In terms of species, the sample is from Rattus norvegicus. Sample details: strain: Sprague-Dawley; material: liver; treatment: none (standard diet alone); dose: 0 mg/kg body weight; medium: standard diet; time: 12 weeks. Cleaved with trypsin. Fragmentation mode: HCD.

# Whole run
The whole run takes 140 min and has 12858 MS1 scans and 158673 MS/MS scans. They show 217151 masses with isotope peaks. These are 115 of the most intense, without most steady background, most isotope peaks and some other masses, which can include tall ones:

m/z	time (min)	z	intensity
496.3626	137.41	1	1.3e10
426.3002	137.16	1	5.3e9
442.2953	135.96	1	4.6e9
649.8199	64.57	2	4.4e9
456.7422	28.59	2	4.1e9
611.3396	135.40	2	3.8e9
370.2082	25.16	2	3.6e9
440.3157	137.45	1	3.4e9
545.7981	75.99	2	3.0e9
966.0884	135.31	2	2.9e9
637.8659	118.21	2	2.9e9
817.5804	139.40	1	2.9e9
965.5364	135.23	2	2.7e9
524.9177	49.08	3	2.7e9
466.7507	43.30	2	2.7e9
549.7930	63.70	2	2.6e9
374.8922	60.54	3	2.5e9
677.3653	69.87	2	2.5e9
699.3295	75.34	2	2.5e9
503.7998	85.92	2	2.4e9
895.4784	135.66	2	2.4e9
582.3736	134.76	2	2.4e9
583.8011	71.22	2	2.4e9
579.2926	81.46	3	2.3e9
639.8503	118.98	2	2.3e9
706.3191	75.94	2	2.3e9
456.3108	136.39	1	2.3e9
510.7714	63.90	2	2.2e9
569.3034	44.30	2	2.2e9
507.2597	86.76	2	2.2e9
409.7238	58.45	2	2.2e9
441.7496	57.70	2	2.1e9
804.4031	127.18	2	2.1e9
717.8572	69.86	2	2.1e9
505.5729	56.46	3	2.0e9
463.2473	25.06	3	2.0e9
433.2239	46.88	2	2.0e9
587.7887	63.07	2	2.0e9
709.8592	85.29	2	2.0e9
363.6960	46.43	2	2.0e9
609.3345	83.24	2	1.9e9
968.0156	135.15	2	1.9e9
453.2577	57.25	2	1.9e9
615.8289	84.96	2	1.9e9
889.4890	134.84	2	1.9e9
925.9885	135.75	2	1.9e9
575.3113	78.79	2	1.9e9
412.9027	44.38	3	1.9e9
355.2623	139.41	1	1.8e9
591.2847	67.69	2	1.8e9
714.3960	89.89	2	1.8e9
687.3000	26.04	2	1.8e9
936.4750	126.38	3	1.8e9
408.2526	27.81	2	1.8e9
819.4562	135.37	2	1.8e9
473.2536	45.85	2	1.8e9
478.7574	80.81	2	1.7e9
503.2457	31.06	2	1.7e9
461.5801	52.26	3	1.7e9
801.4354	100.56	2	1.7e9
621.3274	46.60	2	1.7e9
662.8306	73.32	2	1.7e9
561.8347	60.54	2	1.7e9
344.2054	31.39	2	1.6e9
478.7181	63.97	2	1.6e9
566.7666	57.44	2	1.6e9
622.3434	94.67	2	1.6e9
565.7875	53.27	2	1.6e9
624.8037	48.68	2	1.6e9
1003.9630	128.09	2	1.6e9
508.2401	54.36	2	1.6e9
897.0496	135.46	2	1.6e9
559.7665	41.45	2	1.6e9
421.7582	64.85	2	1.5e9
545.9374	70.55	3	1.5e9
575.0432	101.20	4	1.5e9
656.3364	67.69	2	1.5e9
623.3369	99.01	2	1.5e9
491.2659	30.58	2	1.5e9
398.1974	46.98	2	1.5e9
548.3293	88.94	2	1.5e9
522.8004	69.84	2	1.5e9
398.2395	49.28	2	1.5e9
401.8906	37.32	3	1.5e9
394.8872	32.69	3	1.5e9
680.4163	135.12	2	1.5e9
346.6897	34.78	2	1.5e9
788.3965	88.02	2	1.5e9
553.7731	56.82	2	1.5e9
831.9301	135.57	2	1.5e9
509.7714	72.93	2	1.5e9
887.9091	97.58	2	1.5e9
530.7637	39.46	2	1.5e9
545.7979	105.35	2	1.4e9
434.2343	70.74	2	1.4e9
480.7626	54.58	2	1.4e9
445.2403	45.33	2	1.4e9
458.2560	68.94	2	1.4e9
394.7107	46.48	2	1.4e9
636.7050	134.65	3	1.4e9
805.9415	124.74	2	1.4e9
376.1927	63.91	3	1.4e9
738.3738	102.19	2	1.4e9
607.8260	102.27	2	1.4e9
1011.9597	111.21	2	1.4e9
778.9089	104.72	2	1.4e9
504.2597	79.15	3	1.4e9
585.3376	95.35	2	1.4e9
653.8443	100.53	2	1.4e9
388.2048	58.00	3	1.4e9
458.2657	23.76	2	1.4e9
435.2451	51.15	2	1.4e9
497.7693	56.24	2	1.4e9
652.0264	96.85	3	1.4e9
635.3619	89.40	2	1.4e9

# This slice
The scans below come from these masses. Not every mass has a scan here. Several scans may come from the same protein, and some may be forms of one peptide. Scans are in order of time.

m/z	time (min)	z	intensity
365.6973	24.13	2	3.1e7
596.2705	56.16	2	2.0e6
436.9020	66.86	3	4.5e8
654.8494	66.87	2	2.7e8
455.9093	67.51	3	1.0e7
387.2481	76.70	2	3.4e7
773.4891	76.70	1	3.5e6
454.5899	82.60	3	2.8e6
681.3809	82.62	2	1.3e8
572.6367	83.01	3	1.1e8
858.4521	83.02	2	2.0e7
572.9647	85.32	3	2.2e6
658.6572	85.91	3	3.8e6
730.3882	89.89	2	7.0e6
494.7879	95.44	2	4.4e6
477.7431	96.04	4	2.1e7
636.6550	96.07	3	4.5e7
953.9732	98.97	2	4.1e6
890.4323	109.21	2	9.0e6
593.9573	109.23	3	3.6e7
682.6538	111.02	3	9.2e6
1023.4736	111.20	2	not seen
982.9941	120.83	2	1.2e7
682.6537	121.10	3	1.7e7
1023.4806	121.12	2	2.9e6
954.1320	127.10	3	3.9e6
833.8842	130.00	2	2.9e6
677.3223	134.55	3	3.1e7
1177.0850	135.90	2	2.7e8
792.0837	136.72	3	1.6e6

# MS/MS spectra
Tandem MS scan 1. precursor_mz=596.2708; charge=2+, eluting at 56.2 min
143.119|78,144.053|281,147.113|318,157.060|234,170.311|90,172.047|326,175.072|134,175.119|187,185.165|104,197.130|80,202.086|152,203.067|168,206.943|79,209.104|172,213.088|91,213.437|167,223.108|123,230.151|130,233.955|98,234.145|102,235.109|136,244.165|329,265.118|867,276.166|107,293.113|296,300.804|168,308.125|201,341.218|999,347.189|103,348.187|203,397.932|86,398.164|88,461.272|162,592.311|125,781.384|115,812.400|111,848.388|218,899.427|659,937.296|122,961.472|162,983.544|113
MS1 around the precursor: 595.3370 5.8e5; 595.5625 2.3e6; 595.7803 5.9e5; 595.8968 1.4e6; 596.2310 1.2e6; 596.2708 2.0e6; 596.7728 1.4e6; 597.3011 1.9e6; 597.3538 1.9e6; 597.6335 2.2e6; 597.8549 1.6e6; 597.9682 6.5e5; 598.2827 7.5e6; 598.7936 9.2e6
Putative peptide: YESGYMLNSK (almost certain)
Source protein: Caveolae-associated protein 2 (Cavin2, Q66H98)
Interpreted peaks: {"147.113": "y1", "234.145": "y2", "265.118": "a2", "293.113": "b2", "308.125": "internal SGY", "348.187": "y3", "461.272": "y4", "592.311": "y5", "812.400": "y7", "899.427": "y8"}

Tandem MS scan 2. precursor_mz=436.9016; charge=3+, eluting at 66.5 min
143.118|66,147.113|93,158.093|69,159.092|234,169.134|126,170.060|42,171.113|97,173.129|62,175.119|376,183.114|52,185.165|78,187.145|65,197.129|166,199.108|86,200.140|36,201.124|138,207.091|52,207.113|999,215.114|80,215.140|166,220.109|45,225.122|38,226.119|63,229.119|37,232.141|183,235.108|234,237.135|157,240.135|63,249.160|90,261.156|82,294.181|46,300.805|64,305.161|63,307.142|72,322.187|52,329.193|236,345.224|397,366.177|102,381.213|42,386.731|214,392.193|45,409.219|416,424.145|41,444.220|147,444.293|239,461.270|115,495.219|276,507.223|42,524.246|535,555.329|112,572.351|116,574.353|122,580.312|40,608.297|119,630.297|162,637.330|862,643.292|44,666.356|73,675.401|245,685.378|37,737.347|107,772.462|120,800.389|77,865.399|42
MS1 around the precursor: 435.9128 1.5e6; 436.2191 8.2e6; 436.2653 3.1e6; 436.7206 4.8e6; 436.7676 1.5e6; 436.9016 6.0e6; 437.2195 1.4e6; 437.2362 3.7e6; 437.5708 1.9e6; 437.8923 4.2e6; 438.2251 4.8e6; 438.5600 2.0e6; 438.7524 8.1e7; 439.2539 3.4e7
Putative peptide: VHEEIEQVIGR (almost certain)
Source protein: Cytochrome P450 2A1 (Cyp2a1, P11711)
Interpreted peaks: {"158.093": "y1-NH3", "175.119": "y1", "215.114": "y2-NH3", "232.141": "y2", "237.135": "b2", "345.224": "y3", "366.177": "b3", "444.293": "y4", "495.219": "b4", "555.329": "y5-NH3", "572.351": "y5", "737.347": "b6", "865.399": "b7"}

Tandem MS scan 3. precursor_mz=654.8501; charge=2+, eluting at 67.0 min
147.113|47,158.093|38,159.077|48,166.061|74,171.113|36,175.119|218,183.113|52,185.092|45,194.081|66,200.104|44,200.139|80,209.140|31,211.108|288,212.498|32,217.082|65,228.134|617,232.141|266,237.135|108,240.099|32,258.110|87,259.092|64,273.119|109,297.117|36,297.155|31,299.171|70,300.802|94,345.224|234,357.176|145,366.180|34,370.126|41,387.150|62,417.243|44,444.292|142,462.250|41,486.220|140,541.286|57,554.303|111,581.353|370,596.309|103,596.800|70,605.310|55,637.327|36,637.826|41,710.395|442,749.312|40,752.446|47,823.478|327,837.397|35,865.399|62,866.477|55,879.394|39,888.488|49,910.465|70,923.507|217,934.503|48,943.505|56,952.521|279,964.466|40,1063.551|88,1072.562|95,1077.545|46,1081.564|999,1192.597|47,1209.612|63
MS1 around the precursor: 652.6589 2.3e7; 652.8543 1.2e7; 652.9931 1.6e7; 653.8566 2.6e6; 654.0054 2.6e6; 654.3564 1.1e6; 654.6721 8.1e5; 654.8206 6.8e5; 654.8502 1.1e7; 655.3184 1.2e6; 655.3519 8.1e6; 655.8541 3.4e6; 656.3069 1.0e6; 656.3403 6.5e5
Same neutral mass as scan 2, at another charge. The peaks in common include scan 2's b2, b3, b7, y1, y2, y3 and y4.
Putative peptide: VHEEIEQVIGR (almost certain)
Source protein: Cytochrome P450 2A1 (Cyp2a1, P11711)
Interpreted peaks: {"158.093": "y1-NH3", "175.119": "y1", "209.140": "a2", "232.141": "y2", "237.135": "b2", "345.224": "y3", "357.176": "internal EQV", "366.180": "b3", "444.292": "y4", "596.309": "y10-H2O^2+", "596.800": "y10-NH3^2+", "605.310": "y10^2+", "865.399": "b7", "943.505": "y8", "964.466": "b8", "1072.562": "y9", "1077.545": "b9", "1192.597": "y10-NH3", "1209.612": "y10"}

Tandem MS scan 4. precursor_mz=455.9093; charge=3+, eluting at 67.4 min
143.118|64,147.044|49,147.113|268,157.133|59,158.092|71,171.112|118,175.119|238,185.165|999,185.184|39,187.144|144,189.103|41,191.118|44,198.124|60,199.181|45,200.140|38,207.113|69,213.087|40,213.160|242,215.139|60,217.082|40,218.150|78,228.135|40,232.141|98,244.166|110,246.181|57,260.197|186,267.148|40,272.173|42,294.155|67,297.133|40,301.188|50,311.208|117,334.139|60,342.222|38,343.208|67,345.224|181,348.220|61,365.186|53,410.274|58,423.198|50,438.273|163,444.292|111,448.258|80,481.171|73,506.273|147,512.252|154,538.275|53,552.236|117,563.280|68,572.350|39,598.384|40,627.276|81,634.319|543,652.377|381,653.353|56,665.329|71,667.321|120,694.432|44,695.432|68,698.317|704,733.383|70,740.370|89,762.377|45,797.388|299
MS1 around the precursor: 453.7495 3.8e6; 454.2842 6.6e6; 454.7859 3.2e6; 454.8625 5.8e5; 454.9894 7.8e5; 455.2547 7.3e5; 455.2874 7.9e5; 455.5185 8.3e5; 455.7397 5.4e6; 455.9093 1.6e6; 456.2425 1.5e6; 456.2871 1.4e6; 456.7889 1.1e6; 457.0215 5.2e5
Putative peptide: VH[Carbamidomethyl]EEIEQVIGR (less likely); alternatively [Carbamidomethyl]-VHEEIEQVIGR (less likely)
Source protein: Cytochrome P450 2A1 (Cyp2a1, P11711), if the peptide is right
Interpreted peaks (top candidate): {"158.092": "y1-NH3", "175.119": "y1", "232.141": "y2", "294.155": "b2", "345.224": "y3", "423.198": "b3", "444.292": "y4", "552.236": "b4", "572.350": "y5", "665.329": "b5"}

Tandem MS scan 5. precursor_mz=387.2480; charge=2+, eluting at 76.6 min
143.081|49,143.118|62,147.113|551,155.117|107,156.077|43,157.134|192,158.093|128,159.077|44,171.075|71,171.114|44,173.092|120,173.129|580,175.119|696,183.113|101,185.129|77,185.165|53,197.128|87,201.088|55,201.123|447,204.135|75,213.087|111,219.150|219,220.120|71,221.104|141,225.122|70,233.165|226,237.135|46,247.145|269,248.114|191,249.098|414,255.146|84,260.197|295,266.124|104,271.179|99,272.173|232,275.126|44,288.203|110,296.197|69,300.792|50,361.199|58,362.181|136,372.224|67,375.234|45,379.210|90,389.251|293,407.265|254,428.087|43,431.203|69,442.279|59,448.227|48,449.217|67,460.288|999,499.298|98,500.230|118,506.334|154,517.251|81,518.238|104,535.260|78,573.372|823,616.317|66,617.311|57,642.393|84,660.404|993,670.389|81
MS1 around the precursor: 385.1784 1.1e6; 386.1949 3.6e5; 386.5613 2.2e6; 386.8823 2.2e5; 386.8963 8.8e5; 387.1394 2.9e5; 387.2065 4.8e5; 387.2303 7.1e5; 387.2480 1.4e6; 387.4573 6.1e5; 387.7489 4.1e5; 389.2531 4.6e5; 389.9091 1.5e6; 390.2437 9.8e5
Putative peptide: LSIATLR (almost certain)
Source protein: Cytochrome P450 2A1 (Cyp2a1, P11711)
Interpreted peaks: {"157.134": "internal IA-CO", "158.093": "y1-NH3", "173.092": "internal AT", "173.129": "a2", "175.119": "y1", "183.113": "b2-H2O", "185.129": "internal IA", "201.123": "b2", "271.179": "y2-NH3", "288.203": "y2", "296.197": "b3-H2O", "372.224": "y3-NH3", "389.251": "y3", "442.279": "y4-H2O", "460.288": "y4", "573.372": "y5", "642.393": "y6-H2O", "660.404": "y6"}

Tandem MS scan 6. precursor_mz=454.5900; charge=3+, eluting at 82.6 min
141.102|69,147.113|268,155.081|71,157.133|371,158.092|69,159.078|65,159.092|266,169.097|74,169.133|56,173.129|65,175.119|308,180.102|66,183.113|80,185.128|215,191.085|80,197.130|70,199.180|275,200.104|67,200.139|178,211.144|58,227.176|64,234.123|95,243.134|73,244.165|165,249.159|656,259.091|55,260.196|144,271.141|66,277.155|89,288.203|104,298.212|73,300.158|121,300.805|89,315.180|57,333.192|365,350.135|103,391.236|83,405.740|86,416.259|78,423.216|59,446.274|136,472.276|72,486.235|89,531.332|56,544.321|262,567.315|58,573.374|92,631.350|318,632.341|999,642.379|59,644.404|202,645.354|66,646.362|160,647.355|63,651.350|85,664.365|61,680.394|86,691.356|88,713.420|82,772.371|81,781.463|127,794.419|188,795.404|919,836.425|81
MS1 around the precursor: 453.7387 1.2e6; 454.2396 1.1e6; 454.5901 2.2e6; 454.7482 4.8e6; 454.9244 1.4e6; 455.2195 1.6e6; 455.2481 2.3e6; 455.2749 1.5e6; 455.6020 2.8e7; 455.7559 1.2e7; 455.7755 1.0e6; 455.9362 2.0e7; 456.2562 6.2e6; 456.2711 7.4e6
Putative peptide: ALIAAQYSGAQIR (almost certain)
Source protein: Elongation factor 1-gamma (Eef1g, Q68FR6)
Interpreted peaks: {"157.133": "a2", "158.092": "y1-NH3", "175.119": "y1", "185.128": "b2", "271.141": "internal AAQ", "288.203": "y2", "298.212": "b3", "416.259": "y3", "544.321": "y5", "631.350": "y6", "794.419": "y7"}

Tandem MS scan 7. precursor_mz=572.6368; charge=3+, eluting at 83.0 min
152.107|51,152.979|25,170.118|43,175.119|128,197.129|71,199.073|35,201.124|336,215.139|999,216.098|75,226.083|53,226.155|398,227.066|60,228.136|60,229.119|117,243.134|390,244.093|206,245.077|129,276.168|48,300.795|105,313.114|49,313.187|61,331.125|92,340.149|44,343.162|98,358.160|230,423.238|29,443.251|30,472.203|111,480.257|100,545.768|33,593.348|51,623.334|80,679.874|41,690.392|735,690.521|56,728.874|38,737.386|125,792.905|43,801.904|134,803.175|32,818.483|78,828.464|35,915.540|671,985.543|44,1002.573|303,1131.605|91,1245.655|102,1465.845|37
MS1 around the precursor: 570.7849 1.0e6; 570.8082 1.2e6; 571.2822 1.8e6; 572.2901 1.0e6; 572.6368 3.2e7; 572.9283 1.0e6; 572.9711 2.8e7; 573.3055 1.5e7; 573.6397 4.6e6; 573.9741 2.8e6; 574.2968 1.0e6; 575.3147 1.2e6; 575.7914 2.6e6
Putative peptide: LEDINESPKPLGFTR (almost certain)
Source protein: Cytochrome P450 2A1 (Cyp2a1, P11711)
Interpreted peaks: {"175.119": "y1", "201.124": "internal DI-CO", "215.139": "a2", "216.098": "internal NE-CO", "226.083": "internal NE-H2O", "226.155": "internal PK", "227.066": "internal ED-H2O", "228.136": "internal IN", "229.119": "internal DI", "243.134": "b2", "244.093": "internal NE", "245.077": "internal ED", "276.168": "y2", "313.114": "internal NES-H2O", "313.187": "internal SPK", "331.125": "internal NES", "340.149": "b3-H2O", "343.162": "internal DIN", "358.160": "b3", "423.238": "y3", "472.203": "internal EDIN", "480.257": "y4", "593.348": "y5", "623.334": "y11^2+", "679.874": "y12^2+", "690.392": "y6", "728.874": "y13-NH3^2+", "737.386": "y13^2+", "792.905": "y14-H2O^2+", "801.904": "y14^2+", "818.483": "y7", "915.540": "y8", "985.543": "y9-NH3", "1002.573": "y9", "1131.605": "y10", "1245.655": "y11"}

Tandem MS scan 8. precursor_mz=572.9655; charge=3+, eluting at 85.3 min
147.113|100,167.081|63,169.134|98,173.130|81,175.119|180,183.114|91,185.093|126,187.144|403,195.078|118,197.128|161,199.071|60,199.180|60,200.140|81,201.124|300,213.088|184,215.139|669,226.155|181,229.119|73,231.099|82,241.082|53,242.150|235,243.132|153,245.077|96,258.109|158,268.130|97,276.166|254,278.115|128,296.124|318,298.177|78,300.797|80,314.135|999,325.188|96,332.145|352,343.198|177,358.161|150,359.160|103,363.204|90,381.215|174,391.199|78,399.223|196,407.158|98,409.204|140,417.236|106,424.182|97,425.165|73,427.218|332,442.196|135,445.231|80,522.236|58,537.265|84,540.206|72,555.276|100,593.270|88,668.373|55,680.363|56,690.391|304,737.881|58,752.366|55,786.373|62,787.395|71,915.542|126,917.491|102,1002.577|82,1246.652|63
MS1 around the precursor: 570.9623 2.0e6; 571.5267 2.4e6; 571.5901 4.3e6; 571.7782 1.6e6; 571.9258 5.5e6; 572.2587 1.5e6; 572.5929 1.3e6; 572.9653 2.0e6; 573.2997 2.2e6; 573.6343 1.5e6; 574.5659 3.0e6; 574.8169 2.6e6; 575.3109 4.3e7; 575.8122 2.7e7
Against scan 7, this peptide measures about 0.99 Da heavier. The peaks in common include that scan's b2, b3, y1, y2, y6, y8 and y9. Shifted by that mass, divided by the ion's charge: scan 7's y11 to 1246.652, y12^2+ to 680.363, y13^2+ to 737.881.
Putative peptide: LEDIN[Deamidated]ESPKPLGFTR (highly likely)
Source protein: Cytochrome P450 2A1 (Cyp2a1, P11711)
Interpreted peaks: {"175.119": "y1", "215.139": "a2", "243.132": "b2", "276.166": "y2", "296.124": "internal ESP-H2O", "314.135": "internal ESP", "358.161": "b3", "680.363": "y12^2+", "690.391": "y6", "737.881": "y13^2+", "915.542": "y8", "1002.577": "y9", "1246.652": "y11"}

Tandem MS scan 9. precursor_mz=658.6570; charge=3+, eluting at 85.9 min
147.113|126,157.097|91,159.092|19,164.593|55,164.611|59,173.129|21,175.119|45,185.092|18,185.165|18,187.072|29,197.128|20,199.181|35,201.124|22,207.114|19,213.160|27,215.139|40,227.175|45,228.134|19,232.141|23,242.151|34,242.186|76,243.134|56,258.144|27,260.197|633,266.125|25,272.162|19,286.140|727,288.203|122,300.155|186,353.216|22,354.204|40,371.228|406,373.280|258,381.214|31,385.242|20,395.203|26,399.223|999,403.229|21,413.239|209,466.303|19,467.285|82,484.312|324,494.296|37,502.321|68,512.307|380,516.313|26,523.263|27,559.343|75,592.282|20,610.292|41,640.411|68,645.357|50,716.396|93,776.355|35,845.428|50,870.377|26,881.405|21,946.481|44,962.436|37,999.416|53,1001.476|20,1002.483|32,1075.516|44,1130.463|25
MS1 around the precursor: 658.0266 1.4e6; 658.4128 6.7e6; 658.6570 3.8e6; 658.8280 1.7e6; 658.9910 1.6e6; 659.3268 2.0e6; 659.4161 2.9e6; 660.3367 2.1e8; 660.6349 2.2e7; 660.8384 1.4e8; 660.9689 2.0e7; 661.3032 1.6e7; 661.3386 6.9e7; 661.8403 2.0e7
Putative peptide: GSIHSQPSSFTEAEIDIR (highly likely)
Source protein: Protein MON2 homolog (Mon2, D3ZCG3)
Interpreted peaks: {"175.119": "y1", "258.144": "b3", "288.203": "y2", "395.203": "b4", "403.229": "y3", "516.313": "y4", "592.282": "b6-H2O", "610.292": "b6", "645.357": "y5", "716.396": "y6", "845.428": "y7", "881.405": "b9", "946.481": "y8"}

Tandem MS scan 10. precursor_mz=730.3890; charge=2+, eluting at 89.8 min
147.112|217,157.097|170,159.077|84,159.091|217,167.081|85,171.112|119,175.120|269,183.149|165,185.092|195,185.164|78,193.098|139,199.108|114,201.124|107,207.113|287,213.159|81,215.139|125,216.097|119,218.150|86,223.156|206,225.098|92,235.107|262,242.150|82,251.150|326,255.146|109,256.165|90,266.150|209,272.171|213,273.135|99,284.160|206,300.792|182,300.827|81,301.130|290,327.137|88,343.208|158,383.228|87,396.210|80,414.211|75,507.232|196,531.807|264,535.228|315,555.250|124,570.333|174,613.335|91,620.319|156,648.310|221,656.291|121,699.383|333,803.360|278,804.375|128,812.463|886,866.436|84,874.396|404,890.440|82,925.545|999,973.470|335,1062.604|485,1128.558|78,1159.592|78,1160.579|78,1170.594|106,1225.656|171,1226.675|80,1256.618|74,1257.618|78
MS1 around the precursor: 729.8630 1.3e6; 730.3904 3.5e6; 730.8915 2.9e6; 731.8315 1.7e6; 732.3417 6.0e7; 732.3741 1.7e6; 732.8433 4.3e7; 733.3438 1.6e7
Putative peptide: AYYHLLEQVAPR (almost certain)
Source protein: Lymphocyte cytosolic protein 1 (Lcp1, A0A8I6G984)
Interpreted peaks: {"171.112": "internal VA", "175.120": "y1", "207.113": "a2", "223.156": "internal HL-CO", "235.107": "b2", "251.150": "internal HL", "255.146": "y2-NH3", "272.171": "y2", "273.135": "internal YH-CO", "301.130": "internal YH", "343.208": "y3", "414.211": "internal YHL", "507.232": "a4", "531.807": "y9^2+", "535.228": "b4", "570.333": "y5", "613.335": "y10^2+", "620.319": "a5", "648.310": "b5", "699.383": "y6", "812.463": "y7", "890.440": "b7", "925.545": "y8", "1062.604": "y9", "1170.594": "b10-H2O", "1225.656": "y10"}

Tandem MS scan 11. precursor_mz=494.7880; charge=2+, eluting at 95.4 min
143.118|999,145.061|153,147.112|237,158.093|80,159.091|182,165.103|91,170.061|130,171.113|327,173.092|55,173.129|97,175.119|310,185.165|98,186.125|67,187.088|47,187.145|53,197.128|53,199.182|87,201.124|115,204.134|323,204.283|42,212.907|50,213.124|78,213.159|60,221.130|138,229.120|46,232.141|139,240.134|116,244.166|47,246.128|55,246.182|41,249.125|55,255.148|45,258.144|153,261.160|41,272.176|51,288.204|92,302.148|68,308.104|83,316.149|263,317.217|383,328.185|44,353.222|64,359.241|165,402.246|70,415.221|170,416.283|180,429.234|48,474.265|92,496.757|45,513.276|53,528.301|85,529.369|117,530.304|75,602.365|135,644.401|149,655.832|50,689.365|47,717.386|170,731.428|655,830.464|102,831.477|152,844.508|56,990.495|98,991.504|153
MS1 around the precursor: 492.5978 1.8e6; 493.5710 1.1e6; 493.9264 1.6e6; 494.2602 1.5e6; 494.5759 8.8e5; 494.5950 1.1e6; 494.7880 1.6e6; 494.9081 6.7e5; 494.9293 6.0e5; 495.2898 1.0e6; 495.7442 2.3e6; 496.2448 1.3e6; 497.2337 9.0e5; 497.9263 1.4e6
Putative peptide: SGLSDIVLGK (almost certain)
Source protein: Epidermal growth factor receptor substrate 15-like 1 (Eps15l1, A0A8I6A726)
Interpreted peaks: {"145.061": "b2", "147.112": "y1", "186.125": "y2-H2O", "204.134": "y2", "240.134": "b3-H2O", "258.144": "b3", "316.149": "internal LSD", "317.217": "y3", "328.185": "internal DIV", "415.221": "internal SDIV", "416.283": "y4", "429.234": "internal LSDI", "529.369": "y5", "644.401": "y6", "731.428": "y7", "844.508": "y8"}
Probably mixed in: GLATFC[Carbamidomethyl]LDKDALR, 3+, precursor 493.93. Ions: b2 171.113, y1 175.119, y2 288.204, y3 359.241, y4 474.265, y5 602.365, y6 717.386, y8 990.495

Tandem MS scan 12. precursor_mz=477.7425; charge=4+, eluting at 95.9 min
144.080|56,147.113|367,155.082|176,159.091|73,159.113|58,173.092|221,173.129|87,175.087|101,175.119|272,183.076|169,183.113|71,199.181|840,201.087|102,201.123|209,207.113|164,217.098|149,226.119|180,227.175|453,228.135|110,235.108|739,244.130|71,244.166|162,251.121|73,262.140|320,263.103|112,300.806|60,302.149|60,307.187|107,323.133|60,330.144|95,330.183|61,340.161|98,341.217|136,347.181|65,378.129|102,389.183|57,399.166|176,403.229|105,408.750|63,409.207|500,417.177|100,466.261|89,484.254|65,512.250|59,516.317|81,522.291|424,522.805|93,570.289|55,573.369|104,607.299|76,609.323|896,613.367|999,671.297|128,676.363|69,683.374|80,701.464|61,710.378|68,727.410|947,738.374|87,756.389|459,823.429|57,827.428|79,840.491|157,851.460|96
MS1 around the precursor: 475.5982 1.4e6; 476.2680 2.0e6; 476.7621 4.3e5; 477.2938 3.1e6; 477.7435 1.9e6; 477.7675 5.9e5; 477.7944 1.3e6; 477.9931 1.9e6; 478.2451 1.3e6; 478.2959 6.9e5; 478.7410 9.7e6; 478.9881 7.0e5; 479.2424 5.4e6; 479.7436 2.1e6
Putative peptide: DFDPQNFLDDKGQLKK (highly likely)
Source protein: Cytochrome P450 2A1 (Cyp2a1, P11711)
Interpreted peaks: {"147.113": "y1", "235.108": "a2", "263.103": "b2", "378.129": "b3", "408.750": "y7^2+", "466.261": "y8^2+", "522.805": "y9^2+", "573.369": "y5", "701.464": "y6", "823.429": "y14^2+"}
Probably mixed in: ILNPLLDR, 2+, precursor 477.29. Ions: y1 175.119, b2 227.175, b3 341.217, y3 403.229, y5 613.367, y6 727.410, y7 840.491

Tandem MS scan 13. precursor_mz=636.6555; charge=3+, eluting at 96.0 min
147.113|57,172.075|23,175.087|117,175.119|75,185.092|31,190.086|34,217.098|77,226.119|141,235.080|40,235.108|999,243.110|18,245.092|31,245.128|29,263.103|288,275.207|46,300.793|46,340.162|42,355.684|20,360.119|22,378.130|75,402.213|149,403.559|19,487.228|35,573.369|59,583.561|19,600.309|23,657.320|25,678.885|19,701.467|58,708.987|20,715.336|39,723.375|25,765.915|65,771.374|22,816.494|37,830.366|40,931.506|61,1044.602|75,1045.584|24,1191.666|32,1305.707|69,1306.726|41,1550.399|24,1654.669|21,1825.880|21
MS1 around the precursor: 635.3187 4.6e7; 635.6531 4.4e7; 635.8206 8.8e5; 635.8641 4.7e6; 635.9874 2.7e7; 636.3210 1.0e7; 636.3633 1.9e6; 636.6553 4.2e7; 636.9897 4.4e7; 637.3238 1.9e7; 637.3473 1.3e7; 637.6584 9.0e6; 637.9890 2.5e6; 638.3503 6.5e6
The same neutral mass as scan 12, at another charge and at about the same time. Recurring here: that scan's b2, b3, y1, y5 and y6.
Putative peptide: DFDPQNFLDDKGQLKK (almost certain)
Source protein: Cytochrome P450 2A1 (Cyp2a1, P11711)
Interpreted peaks: {"147.113": "y1", "226.119": "internal PQ", "235.108": "a2", "243.110": "internal QN", "245.092": "b2-H2O", "263.103": "b2", "275.207": "y2", "340.162": "internal PQN", "360.119": "b3-H2O", "378.130": "b3", "487.228": "internal PQNF", "573.369": "y5", "600.309": "internal PQNFL", "701.467": "y6", "715.336": "internal PQNFLD", "765.915": "y13^2+", "816.494": "y7", "931.506": "y8", "1044.602": "y9", "1191.666": "y10", "1305.707": "y11"}

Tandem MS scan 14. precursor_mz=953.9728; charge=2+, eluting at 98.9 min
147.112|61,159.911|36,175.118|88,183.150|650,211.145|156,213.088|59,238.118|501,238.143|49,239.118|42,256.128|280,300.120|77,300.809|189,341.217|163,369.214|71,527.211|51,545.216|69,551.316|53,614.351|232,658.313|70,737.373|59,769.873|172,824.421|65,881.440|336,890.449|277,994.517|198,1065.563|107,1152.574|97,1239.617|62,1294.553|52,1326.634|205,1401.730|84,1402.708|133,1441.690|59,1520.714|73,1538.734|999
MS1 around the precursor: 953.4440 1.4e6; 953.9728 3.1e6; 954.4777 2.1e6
Putative peptide: GTPIPDSSSALGSGEFTGVK (almost certain)
Source protein: Epidermal growth factor receptor substrate 15-like 1 (Eps15l1, A0A8I6A726)
Interpreted peaks: {"147.112": "y1", "183.150": "internal PI-CO", "211.145": "internal PI", "213.088": "internal PD", "238.118": "b3-H2O", "256.128": "b3", "300.120": "internal PDS", "341.217": "a4", "369.214": "b4", "545.216": "internal PDSSSA", "551.316": "y5", "737.373": "y7", "769.873": "y16^2+", "824.421": "y8", "881.440": "y9", "994.517": "y10", "1065.563": "y11", "1152.574": "y12", "1239.617": "y13", "1326.634": "y14", "1441.690": "y15", "1520.714": "y16-H2O", "1538.734": "y16"}

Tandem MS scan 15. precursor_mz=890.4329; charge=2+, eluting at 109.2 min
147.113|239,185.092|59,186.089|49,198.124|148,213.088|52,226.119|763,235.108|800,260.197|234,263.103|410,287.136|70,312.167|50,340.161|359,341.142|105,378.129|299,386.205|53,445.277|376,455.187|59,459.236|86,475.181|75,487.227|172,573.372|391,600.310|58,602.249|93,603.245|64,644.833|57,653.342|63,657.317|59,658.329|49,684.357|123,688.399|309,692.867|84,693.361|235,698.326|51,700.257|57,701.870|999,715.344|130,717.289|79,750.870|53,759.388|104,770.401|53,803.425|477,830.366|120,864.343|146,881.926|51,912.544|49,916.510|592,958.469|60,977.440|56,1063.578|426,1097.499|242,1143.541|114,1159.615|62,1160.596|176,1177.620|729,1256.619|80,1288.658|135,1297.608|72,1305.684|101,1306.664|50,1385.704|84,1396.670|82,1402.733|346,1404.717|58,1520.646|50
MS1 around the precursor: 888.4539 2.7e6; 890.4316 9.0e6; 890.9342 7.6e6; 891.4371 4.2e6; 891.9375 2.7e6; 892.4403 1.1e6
Against scan 12, the neutral mass is about 128.09 Da lighter. Shared peaks include that scan's b2, b3 and y1. Moved by the same mass, divided by the ion's charge: scan 12's y5 to 445.277 (y4 here), y6 to 573.372 (y5 here), y14^2+ to 759.388 (y13^2+ here).
Putative peptide: DFDPQNFLDDKGQLK (almost certain)
Source protein: Cytochrome P450 2A1 (Cyp2a1, P11711)
Interpreted peaks: {"147.113": "y1", "185.092": "internal DP-CO", "186.089": "internal GQ", "198.124": "internal PQ-CO", "213.088": "internal DP", "226.119": "internal PQ", "235.108": "a2", "260.197": "y2", "263.103": "b2", "340.161": "internal PQN", "378.129": "b3", "445.277": "y4", "455.187": "internal DPQN", "475.181": "b4", "487.227": "internal PQNF", "573.372": "y5", "600.310": "internal PQNFL", "603.245": "b5", "644.833": "y11-NH3^2+", "653.342": "y11^2+", "688.399": "y6", "692.867": "y12-H2O^2+", "693.361": "y12-NH3^2+", "700.257": "b6-NH3", "701.870": "y12^2+", "715.344": "internal PQNFLD", "717.289": "b6", "750.870": "y13-NH3^2+", "759.388": "y13^2+", "803.425": "y7", "916.510": "y8", "977.440": "b8", "1063.578": "y9", "1159.615": "y10-H2O", "1160.596": "y10-NH3", "1177.620": "y10", "1288.658": "y11-NH3", "1305.684": "y11", "1385.704": "y12-NH3", "1402.733": "y12"}

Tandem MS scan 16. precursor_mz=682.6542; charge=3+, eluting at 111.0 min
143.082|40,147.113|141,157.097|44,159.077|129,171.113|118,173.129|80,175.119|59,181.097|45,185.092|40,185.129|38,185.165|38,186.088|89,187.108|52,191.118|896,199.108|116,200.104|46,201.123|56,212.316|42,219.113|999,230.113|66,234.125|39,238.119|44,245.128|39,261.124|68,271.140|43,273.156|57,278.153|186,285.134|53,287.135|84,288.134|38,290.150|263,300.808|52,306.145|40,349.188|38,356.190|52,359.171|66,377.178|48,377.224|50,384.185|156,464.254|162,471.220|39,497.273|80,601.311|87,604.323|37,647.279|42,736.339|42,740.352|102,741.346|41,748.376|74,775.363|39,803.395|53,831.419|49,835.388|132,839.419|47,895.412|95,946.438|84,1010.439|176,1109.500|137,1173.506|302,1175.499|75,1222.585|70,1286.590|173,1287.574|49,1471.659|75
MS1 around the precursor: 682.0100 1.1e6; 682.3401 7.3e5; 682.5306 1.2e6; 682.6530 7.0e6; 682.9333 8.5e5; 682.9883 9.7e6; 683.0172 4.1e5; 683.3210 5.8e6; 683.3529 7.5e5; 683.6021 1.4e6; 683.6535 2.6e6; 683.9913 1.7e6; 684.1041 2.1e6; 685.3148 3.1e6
Putative peptide: FAASPTGQLYDM[Oxidation]FHSVMK (almost certain)
Source protein: Cytochrome P450 2A1 (Cyp2a1, P11711)
Interpreted peaks: {"143.082": "internal AA", "147.113": "y1", "157.097": "internal SP-CO", "159.077": "internal AS", "171.113": "internal PT-CO", "181.097": "internal PT-H2O", "185.092": "internal SP", "186.088": "internal GQ", "187.108": "internal SV", "191.118": "a2", "199.108": "internal PT", "219.113": "b2", "230.113": "internal AAS", "261.124": "y2-NH3", "278.153": "y2", "285.134": "internal FH", "287.135": "internal TGQ", "290.150": "b3", "349.188": "a4", "359.171": "b4-H2O", "377.178": "b4", "377.224": "y3", "384.185": "internal PTGQ", "464.254": "y4", "497.273": "internal PTGQL", "601.311": "y5", "736.339": "y12^2+", "748.376": "y6", "803.395": "y14-CH4SO^2+", "831.419": "y7-CH4SO", "835.388": "y14^2+", "895.412": "y7", "1010.439": "y8", "1173.506": "y9", "1222.585": "y10-CH4SO", "1286.590": "y10", "1471.659": "y12"}

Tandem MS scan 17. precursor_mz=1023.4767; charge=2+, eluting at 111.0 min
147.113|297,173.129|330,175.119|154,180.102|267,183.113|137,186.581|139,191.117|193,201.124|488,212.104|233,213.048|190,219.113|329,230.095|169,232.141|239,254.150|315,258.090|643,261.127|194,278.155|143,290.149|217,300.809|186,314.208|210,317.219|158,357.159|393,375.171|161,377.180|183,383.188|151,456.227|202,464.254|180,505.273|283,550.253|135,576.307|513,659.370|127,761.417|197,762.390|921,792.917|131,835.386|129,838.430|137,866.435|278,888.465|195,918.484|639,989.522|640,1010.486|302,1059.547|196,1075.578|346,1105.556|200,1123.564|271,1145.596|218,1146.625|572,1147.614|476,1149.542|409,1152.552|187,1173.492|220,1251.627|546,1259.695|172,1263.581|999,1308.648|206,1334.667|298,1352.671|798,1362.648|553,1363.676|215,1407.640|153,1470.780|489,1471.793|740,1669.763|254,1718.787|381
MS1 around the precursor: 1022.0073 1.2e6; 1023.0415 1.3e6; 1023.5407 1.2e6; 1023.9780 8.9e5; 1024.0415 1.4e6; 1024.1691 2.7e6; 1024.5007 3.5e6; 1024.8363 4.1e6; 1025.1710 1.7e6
The same neutral mass as scan 16, in a different charge state and at about the same time. Shared peaks include scan 16's b2, b3, b4, y1, y2, y4 and y9.
Putative peptide: FAASPTGQLYDM[Oxidation]FHSVMK (highly likely)
Source protein: Cytochrome P450 2A1 (Cyp2a1, P11711)
Interpreted peaks: {"147.113": "y1", "191.117": "a2", "219.113": "b2", "261.127": "y2-NH3", "278.155": "y2", "290.149": "b3", "377.180": "b4", "456.227": "b5-H2O", "464.254": "y4", "835.386": "b15^2+", "1173.492": "y9", "1669.763": "b15"}
Probably mixed in: VTAVETQHGSIQTPC[Carbamidomethyl]VVNC[Carbamidomethyl]AGVWASSVGR, 3+, precursor 1024.17. Ions: y1 175.119, b2 201.124, y2 232.141, y5 505.273, y6 576.307, y7 762.390, b8 866.435, y9 918.484, y10 989.522, b10 1010.486, y11 1149.542, b12 1251.627

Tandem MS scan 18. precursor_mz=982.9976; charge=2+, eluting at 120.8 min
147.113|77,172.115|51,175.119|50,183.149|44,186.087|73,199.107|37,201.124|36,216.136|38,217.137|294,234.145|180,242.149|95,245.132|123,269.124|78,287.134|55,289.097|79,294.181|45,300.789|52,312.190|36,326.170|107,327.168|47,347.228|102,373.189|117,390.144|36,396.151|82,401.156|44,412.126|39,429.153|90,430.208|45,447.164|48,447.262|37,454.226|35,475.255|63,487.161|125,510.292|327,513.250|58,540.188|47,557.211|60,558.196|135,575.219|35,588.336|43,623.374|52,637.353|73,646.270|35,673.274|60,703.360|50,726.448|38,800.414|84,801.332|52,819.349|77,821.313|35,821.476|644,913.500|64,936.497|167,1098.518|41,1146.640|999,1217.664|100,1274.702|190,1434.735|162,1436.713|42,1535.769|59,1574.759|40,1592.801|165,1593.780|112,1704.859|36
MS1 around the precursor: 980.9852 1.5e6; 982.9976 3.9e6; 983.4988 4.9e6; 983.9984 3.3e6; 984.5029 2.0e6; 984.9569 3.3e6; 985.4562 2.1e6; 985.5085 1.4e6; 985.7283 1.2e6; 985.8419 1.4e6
Putative peptide: MLQGTC[Carbamidomethyl]GAPIDPTIYLSK (almost certain)
Source protein: Cytochrome P450 2A1 (Cyp2a1, P11711)
Interpreted peaks: {"147.113": "y1", "186.087": "internal QG", "199.107": "internal PT", "201.124": "internal LS", "216.136": "y2-H2O", "217.137": "a2", "234.145": "y2", "242.149": "internal LQ", "245.132": "b2", "269.124": "internal QGT-H2O", "287.134": "internal QGT", "289.097": "internal C[Carbamidomethyl]GA", "294.181": "internal PTI-H2O", "312.190": "internal PTI", "326.170": "internal PID", "347.228": "y3", "373.189": "b3", "390.144": "internal TC[Carbamidomethyl]GA", "430.208": "b4", "447.164": "internal QGTC[Carbamidomethyl]", "475.255": "internal PTIY", "510.292": "y4", "513.250": "b5-H2O", "588.336": "internal PTIYL", "623.374": "y5", "637.353": "internal PIDPTI", "673.274": "b6-H2O", "801.332": "b8-H2O", "819.349": "b8", "821.476": "y7", "936.497": "y8", "1146.640": "y10", "1217.664": "y11", "1274.702": "y12", "1434.735": "y13", "1535.769": "y14", "1592.801": "y15"}

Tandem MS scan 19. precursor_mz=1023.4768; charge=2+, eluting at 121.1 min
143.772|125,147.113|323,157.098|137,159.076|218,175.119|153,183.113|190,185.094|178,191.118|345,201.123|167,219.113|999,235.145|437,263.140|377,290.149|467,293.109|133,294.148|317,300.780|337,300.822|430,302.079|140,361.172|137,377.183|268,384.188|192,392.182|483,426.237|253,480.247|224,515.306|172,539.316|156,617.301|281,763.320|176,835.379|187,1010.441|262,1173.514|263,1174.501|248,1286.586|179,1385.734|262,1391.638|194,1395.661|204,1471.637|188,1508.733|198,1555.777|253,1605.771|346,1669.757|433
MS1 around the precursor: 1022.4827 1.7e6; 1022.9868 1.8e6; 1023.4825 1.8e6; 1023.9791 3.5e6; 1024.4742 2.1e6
Same precursor as scan 17, but 10 min later. A modification may sit on another residue here, which would move the fragments between the two sites. Shared peaks include scan 17's b2, b3, b4, y1 and y9.
Putative peptide: FAASPTGQLYDMFHSVM[Oxidation]K (almost certain)
Source protein: Cytochrome P450 2A1 (Cyp2a1, P11711)
Interpreted peaks: {"147.113": "y1", "159.076": "internal AS", "191.118": "a2", "219.113": "b2", "290.149": "b3", "294.148": "y2", "377.183": "b4", "384.188": "internal PTGQ", "392.182": "internal LYD", "480.247": "y4", "617.301": "y5", "835.379": "y14^2+", "1010.441": "y8", "1173.514": "y9", "1286.586": "y10", "1605.771": "y14-CH4SO", "1669.757": "y14"}

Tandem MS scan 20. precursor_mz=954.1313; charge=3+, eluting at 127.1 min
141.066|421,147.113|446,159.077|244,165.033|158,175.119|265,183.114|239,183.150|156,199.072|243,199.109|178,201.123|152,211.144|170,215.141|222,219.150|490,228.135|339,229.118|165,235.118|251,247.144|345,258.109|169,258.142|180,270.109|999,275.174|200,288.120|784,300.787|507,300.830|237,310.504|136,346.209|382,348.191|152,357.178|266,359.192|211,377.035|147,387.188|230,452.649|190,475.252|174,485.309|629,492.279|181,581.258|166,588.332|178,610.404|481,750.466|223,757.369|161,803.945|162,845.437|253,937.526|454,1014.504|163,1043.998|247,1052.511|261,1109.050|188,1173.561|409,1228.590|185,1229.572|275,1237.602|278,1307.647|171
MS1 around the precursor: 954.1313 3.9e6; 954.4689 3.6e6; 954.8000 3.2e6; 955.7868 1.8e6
Putative peptide: ASEVQELQNDLDRETSSLQELEAQK (almost certain)
Source protein: Epidermal growth factor receptor substrate 15-like 1 (Eps15l1, A0A8I6A726)
Interpreted peaks: {"141.066": "b2-H2O", "147.113": "y1", "159.077": "b2", "183.114": "internal SL-H2O", "201.123": "internal SL", "228.135": "internal VQ", "229.118": "internal EV", "258.109": "internal QE", "258.142": "y2-NH3", "270.109": "b3-H2O", "275.174": "y2", "288.120": "b3", "346.209": "y3", "357.178": "internal EVQ", "359.192": "y6^2+", "387.188": "b4", "475.252": "y4", "588.332": "y5", "757.369": "b7", "845.437": "y7", "1043.998": "y18-NH3^2+", "1052.511": "y18^2+", "1109.050": "y19^2+", "1173.561": "y20^2+", "1228.590": "y21-H2O^2+", "1237.602": "y21^2+"}

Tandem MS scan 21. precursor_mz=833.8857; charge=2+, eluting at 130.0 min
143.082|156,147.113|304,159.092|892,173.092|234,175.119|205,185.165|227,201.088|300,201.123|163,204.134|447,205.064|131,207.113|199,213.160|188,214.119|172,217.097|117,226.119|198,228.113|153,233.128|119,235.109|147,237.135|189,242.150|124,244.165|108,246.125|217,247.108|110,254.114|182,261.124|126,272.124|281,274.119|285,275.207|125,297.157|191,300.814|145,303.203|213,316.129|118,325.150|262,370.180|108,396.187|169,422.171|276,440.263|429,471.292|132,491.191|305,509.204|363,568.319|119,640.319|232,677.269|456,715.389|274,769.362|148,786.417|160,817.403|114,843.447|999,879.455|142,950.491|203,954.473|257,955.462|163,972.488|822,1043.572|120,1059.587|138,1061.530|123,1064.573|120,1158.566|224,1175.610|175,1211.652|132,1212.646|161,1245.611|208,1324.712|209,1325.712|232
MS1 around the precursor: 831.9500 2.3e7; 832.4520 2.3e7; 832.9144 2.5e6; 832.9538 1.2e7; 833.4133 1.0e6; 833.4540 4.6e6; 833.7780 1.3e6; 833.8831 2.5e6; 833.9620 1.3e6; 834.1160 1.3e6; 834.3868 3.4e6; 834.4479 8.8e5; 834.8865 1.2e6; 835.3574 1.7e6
Putative peptide: [Glu->pyro-Glu]-EYFSWEGAFQHVGK (more likely than not)
Source protein: Elongation factor 1-gamma (Eef1g, Q68FR6), if the peptide is right
Interpreted peaks: {"147.113": "y1", "159.092": "imm(W)", "204.134": "y2", "207.113": "internal FS-CO", "217.097": "internal FS-H2O", "235.109": "internal FS", "237.135": "internal HV", "246.125": "internal SW-CO", "247.108": "a2", "274.119": "internal SW", "303.203": "y3", "316.129": "internal WE", "422.171": "b3", "440.263": "y4", "491.191": "b4-H2O", "509.204": "b4", "568.319": "y5", "677.269": "b5-H2O", "715.389": "y6", "769.362": "y13-H2O^2+", "843.447": "y8", "954.473": "y9-H2O", "955.462": "y9-NH3", "972.488": "y9", "1158.566": "y10", "1245.611": "y11"}

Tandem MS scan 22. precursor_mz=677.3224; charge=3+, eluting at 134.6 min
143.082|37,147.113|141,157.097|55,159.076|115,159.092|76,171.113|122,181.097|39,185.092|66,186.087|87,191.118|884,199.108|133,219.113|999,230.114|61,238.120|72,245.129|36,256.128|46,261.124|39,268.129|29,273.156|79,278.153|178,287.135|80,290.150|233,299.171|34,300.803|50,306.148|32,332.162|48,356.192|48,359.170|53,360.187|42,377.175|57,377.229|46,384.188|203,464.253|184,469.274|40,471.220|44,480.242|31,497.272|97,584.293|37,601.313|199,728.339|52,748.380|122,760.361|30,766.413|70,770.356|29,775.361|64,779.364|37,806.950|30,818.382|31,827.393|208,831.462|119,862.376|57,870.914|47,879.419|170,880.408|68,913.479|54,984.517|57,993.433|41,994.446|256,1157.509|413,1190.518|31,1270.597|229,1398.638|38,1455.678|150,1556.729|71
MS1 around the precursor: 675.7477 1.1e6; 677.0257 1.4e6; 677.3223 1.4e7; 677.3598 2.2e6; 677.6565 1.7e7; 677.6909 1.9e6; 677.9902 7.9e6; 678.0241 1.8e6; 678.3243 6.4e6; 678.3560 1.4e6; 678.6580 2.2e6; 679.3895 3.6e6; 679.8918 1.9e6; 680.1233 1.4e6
Relative to scan 17, the neutral mass is about 15.99 Da lighter. Recurring here: that scan's b2, b3, y1, y2 and y4. Shifted by that mass: that scan's y9 to 1157.509.
Putative peptide: FAASPTGQLYDMFHSVMK (almost certain)
Source protein: Cytochrome P450 2A1 (Cyp2a1, P11711)
Interpreted peaks: {"143.082": "internal AA", "147.113": "y1", "157.097": "internal SP-CO", "159.076": "internal AS", "171.113": "internal PT-CO", "181.097": "internal PT-H2O", "185.092": "internal SP", "186.087": "internal GQ", "191.118": "a2", "199.108": "internal PT", "219.113": "b2", "230.114": "internal AAS", "238.120": "internal ASP-H2O", "256.128": "internal ASP", "261.124": "y2-NH3", "278.153": "y2", "287.135": "internal TGQ", "290.150": "b3", "299.171": "internal GQL", "359.170": "b4-H2O", "384.188": "internal PTGQ", "464.253": "y4", "497.272": "internal PTGQL", "601.313": "y5", "728.339": "y12^2+", "748.380": "y6", "760.361": "b8", "770.356": "y13-NH3^2+", "827.393": "y14^2+", "870.914": "y15^2+", "879.419": "y7", "994.446": "y8", "1157.509": "y9", "1270.597": "y10", "1398.638": "y11", "1455.678": "y12", "1556.729": "y13"}

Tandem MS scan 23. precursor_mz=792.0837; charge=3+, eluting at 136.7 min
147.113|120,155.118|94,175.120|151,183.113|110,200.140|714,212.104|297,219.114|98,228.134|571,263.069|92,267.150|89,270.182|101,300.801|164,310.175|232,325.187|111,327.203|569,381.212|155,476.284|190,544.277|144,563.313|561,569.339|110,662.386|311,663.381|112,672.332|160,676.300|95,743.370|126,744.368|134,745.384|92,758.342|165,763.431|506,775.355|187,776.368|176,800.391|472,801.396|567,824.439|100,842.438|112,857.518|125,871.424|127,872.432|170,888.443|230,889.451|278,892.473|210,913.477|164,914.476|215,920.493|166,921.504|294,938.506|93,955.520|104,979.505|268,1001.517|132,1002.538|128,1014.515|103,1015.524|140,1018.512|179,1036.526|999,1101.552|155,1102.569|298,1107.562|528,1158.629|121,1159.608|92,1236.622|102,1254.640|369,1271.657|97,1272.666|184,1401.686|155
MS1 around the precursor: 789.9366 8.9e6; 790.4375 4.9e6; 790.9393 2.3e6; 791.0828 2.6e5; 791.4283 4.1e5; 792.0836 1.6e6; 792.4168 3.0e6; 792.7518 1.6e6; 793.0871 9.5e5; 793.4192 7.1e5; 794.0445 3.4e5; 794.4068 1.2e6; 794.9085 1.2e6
Putative peptide: NLVMTTLSLFFAGSETVSSTLR (almost certain)
Source protein: Cytochrome P450 2A1 (Cyp2a1, P11711)
Interpreted peaks: {"175.120": "y1", "200.140": "a2", "219.114": "internal FA", "228.134": "b2", "310.175": "b3-NH3", "327.203": "b3", "476.284": "y4", "563.313": "y5", "662.386": "y6", "763.431": "y7", "842.438": "b8-H2O", "892.473": "y8", "955.520": "b9-H2O", "979.505": "y9", "1015.524": "y19-H2O^2+", "1018.512": "y10-H2O", "1036.526": "y10", "1107.562": "y11", "1236.622": "y12-H2O", "1254.640": "y12", "1401.686": "y13"}
Probably mixed in: M[Oxidation]DNSVLVLIVGLSTIGAGAYAYK, 3+, precursor 791.09. Ions: y1 147.113, b2 263.069, y3 381.212, y4 544.277, y6 672.332, b6 676.300, y7 743.370, y8 800.391, b8 888.443, y9 913.477, y11 1101.552, y13 1271.657

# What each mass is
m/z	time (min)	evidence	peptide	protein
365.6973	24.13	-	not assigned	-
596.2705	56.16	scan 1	YESGYMLNSK	Cavin2
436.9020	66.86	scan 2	VHEEIEQVIGR	Cyp2a1
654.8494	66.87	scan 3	VHEEIEQVIGR	Cyp2a1
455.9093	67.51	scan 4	VH[Carbamidomethyl]EEIEQVIGR (only a guess)	Cyp2a1, if the peptide is right
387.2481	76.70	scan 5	LSIATLR	Cyp2a1
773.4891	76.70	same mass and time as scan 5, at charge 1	LSIATLR	Cyp2a1
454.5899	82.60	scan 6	ALIAAQYSGAQIR	Eef1g
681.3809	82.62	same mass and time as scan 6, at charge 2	ALIAAQYSGAQIR	Eef1g
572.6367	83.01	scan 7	LEDINESPKPLGFTR	Cyp2a1
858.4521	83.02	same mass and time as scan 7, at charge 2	LEDINESPKPLGFTR	Cyp2a1
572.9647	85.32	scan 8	LEDIN[Deamidated]ESPKPLGFTR	Cyp2a1
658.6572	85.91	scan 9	GSIHSQPSSFTEAEIDIR	Mon2
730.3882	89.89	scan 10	AYYHLLEQVAPR	Lcp1
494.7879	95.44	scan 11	SGLSDIVLGK	Eps15l1
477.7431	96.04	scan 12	DFDPQNFLDDKGQLKK	Cyp2a1
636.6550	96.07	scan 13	DFDPQNFLDDKGQLKK	Cyp2a1
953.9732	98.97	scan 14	GTPIPDSSSALGSGEFTGVK	Eps15l1
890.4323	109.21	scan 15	DFDPQNFLDDKGQLK	Cyp2a1
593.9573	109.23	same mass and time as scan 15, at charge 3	DFDPQNFLDDKGQLK	Cyp2a1
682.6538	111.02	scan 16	FAASPTGQLYDM[Oxidation]FHSVMK	Cyp2a1
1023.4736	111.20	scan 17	FAASPTGQLYDM[Oxidation]FHSVMK	Cyp2a1
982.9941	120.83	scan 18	MLQGTC[Carbamidomethyl]GAPIDPTIYLSK	Cyp2a1
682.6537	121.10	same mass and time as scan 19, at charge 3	FAASPTGQLYDMFHSVM[Oxidation]K	Cyp2a1
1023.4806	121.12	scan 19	FAASPTGQLYDMFHSVM[Oxidation]K	Cyp2a1
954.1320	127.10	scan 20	ASEVQELQNDLDRETSSLQELEAQK	Eps15l1
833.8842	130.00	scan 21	[Glu->pyro-Glu]-EYFSWEGAFQHVGK (uncertain)	Eef1g, if the peptide is right
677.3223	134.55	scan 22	FAASPTGQLYDMFHSVMK	Cyp2a1
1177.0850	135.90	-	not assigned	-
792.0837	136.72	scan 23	NLVMTTLSLFFAGSETVSSTLR	Cyp2a1

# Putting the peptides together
- Scans 2, 3, 5, 7, 8, 12, 13, 15, 16, 17, 18, 19, 22 and 23: 8 peptides of Cytochrome P450 2A1 (Cyp2a1, P11711). These scans cover residues 129-135, 158-175, 210-227, 288-309, 325-335, 408-423 and 466-480 of its 492 residues. Scan 4 may belong here too.
- Scans 11, 14 and 20: 3 peptides of Epidermal growth factor receptor substrate 15-like 1 (Eps15l1, A0A8I6A726). These scans cover residues 46-55, 365-384 and 418-442 of its 925 residues.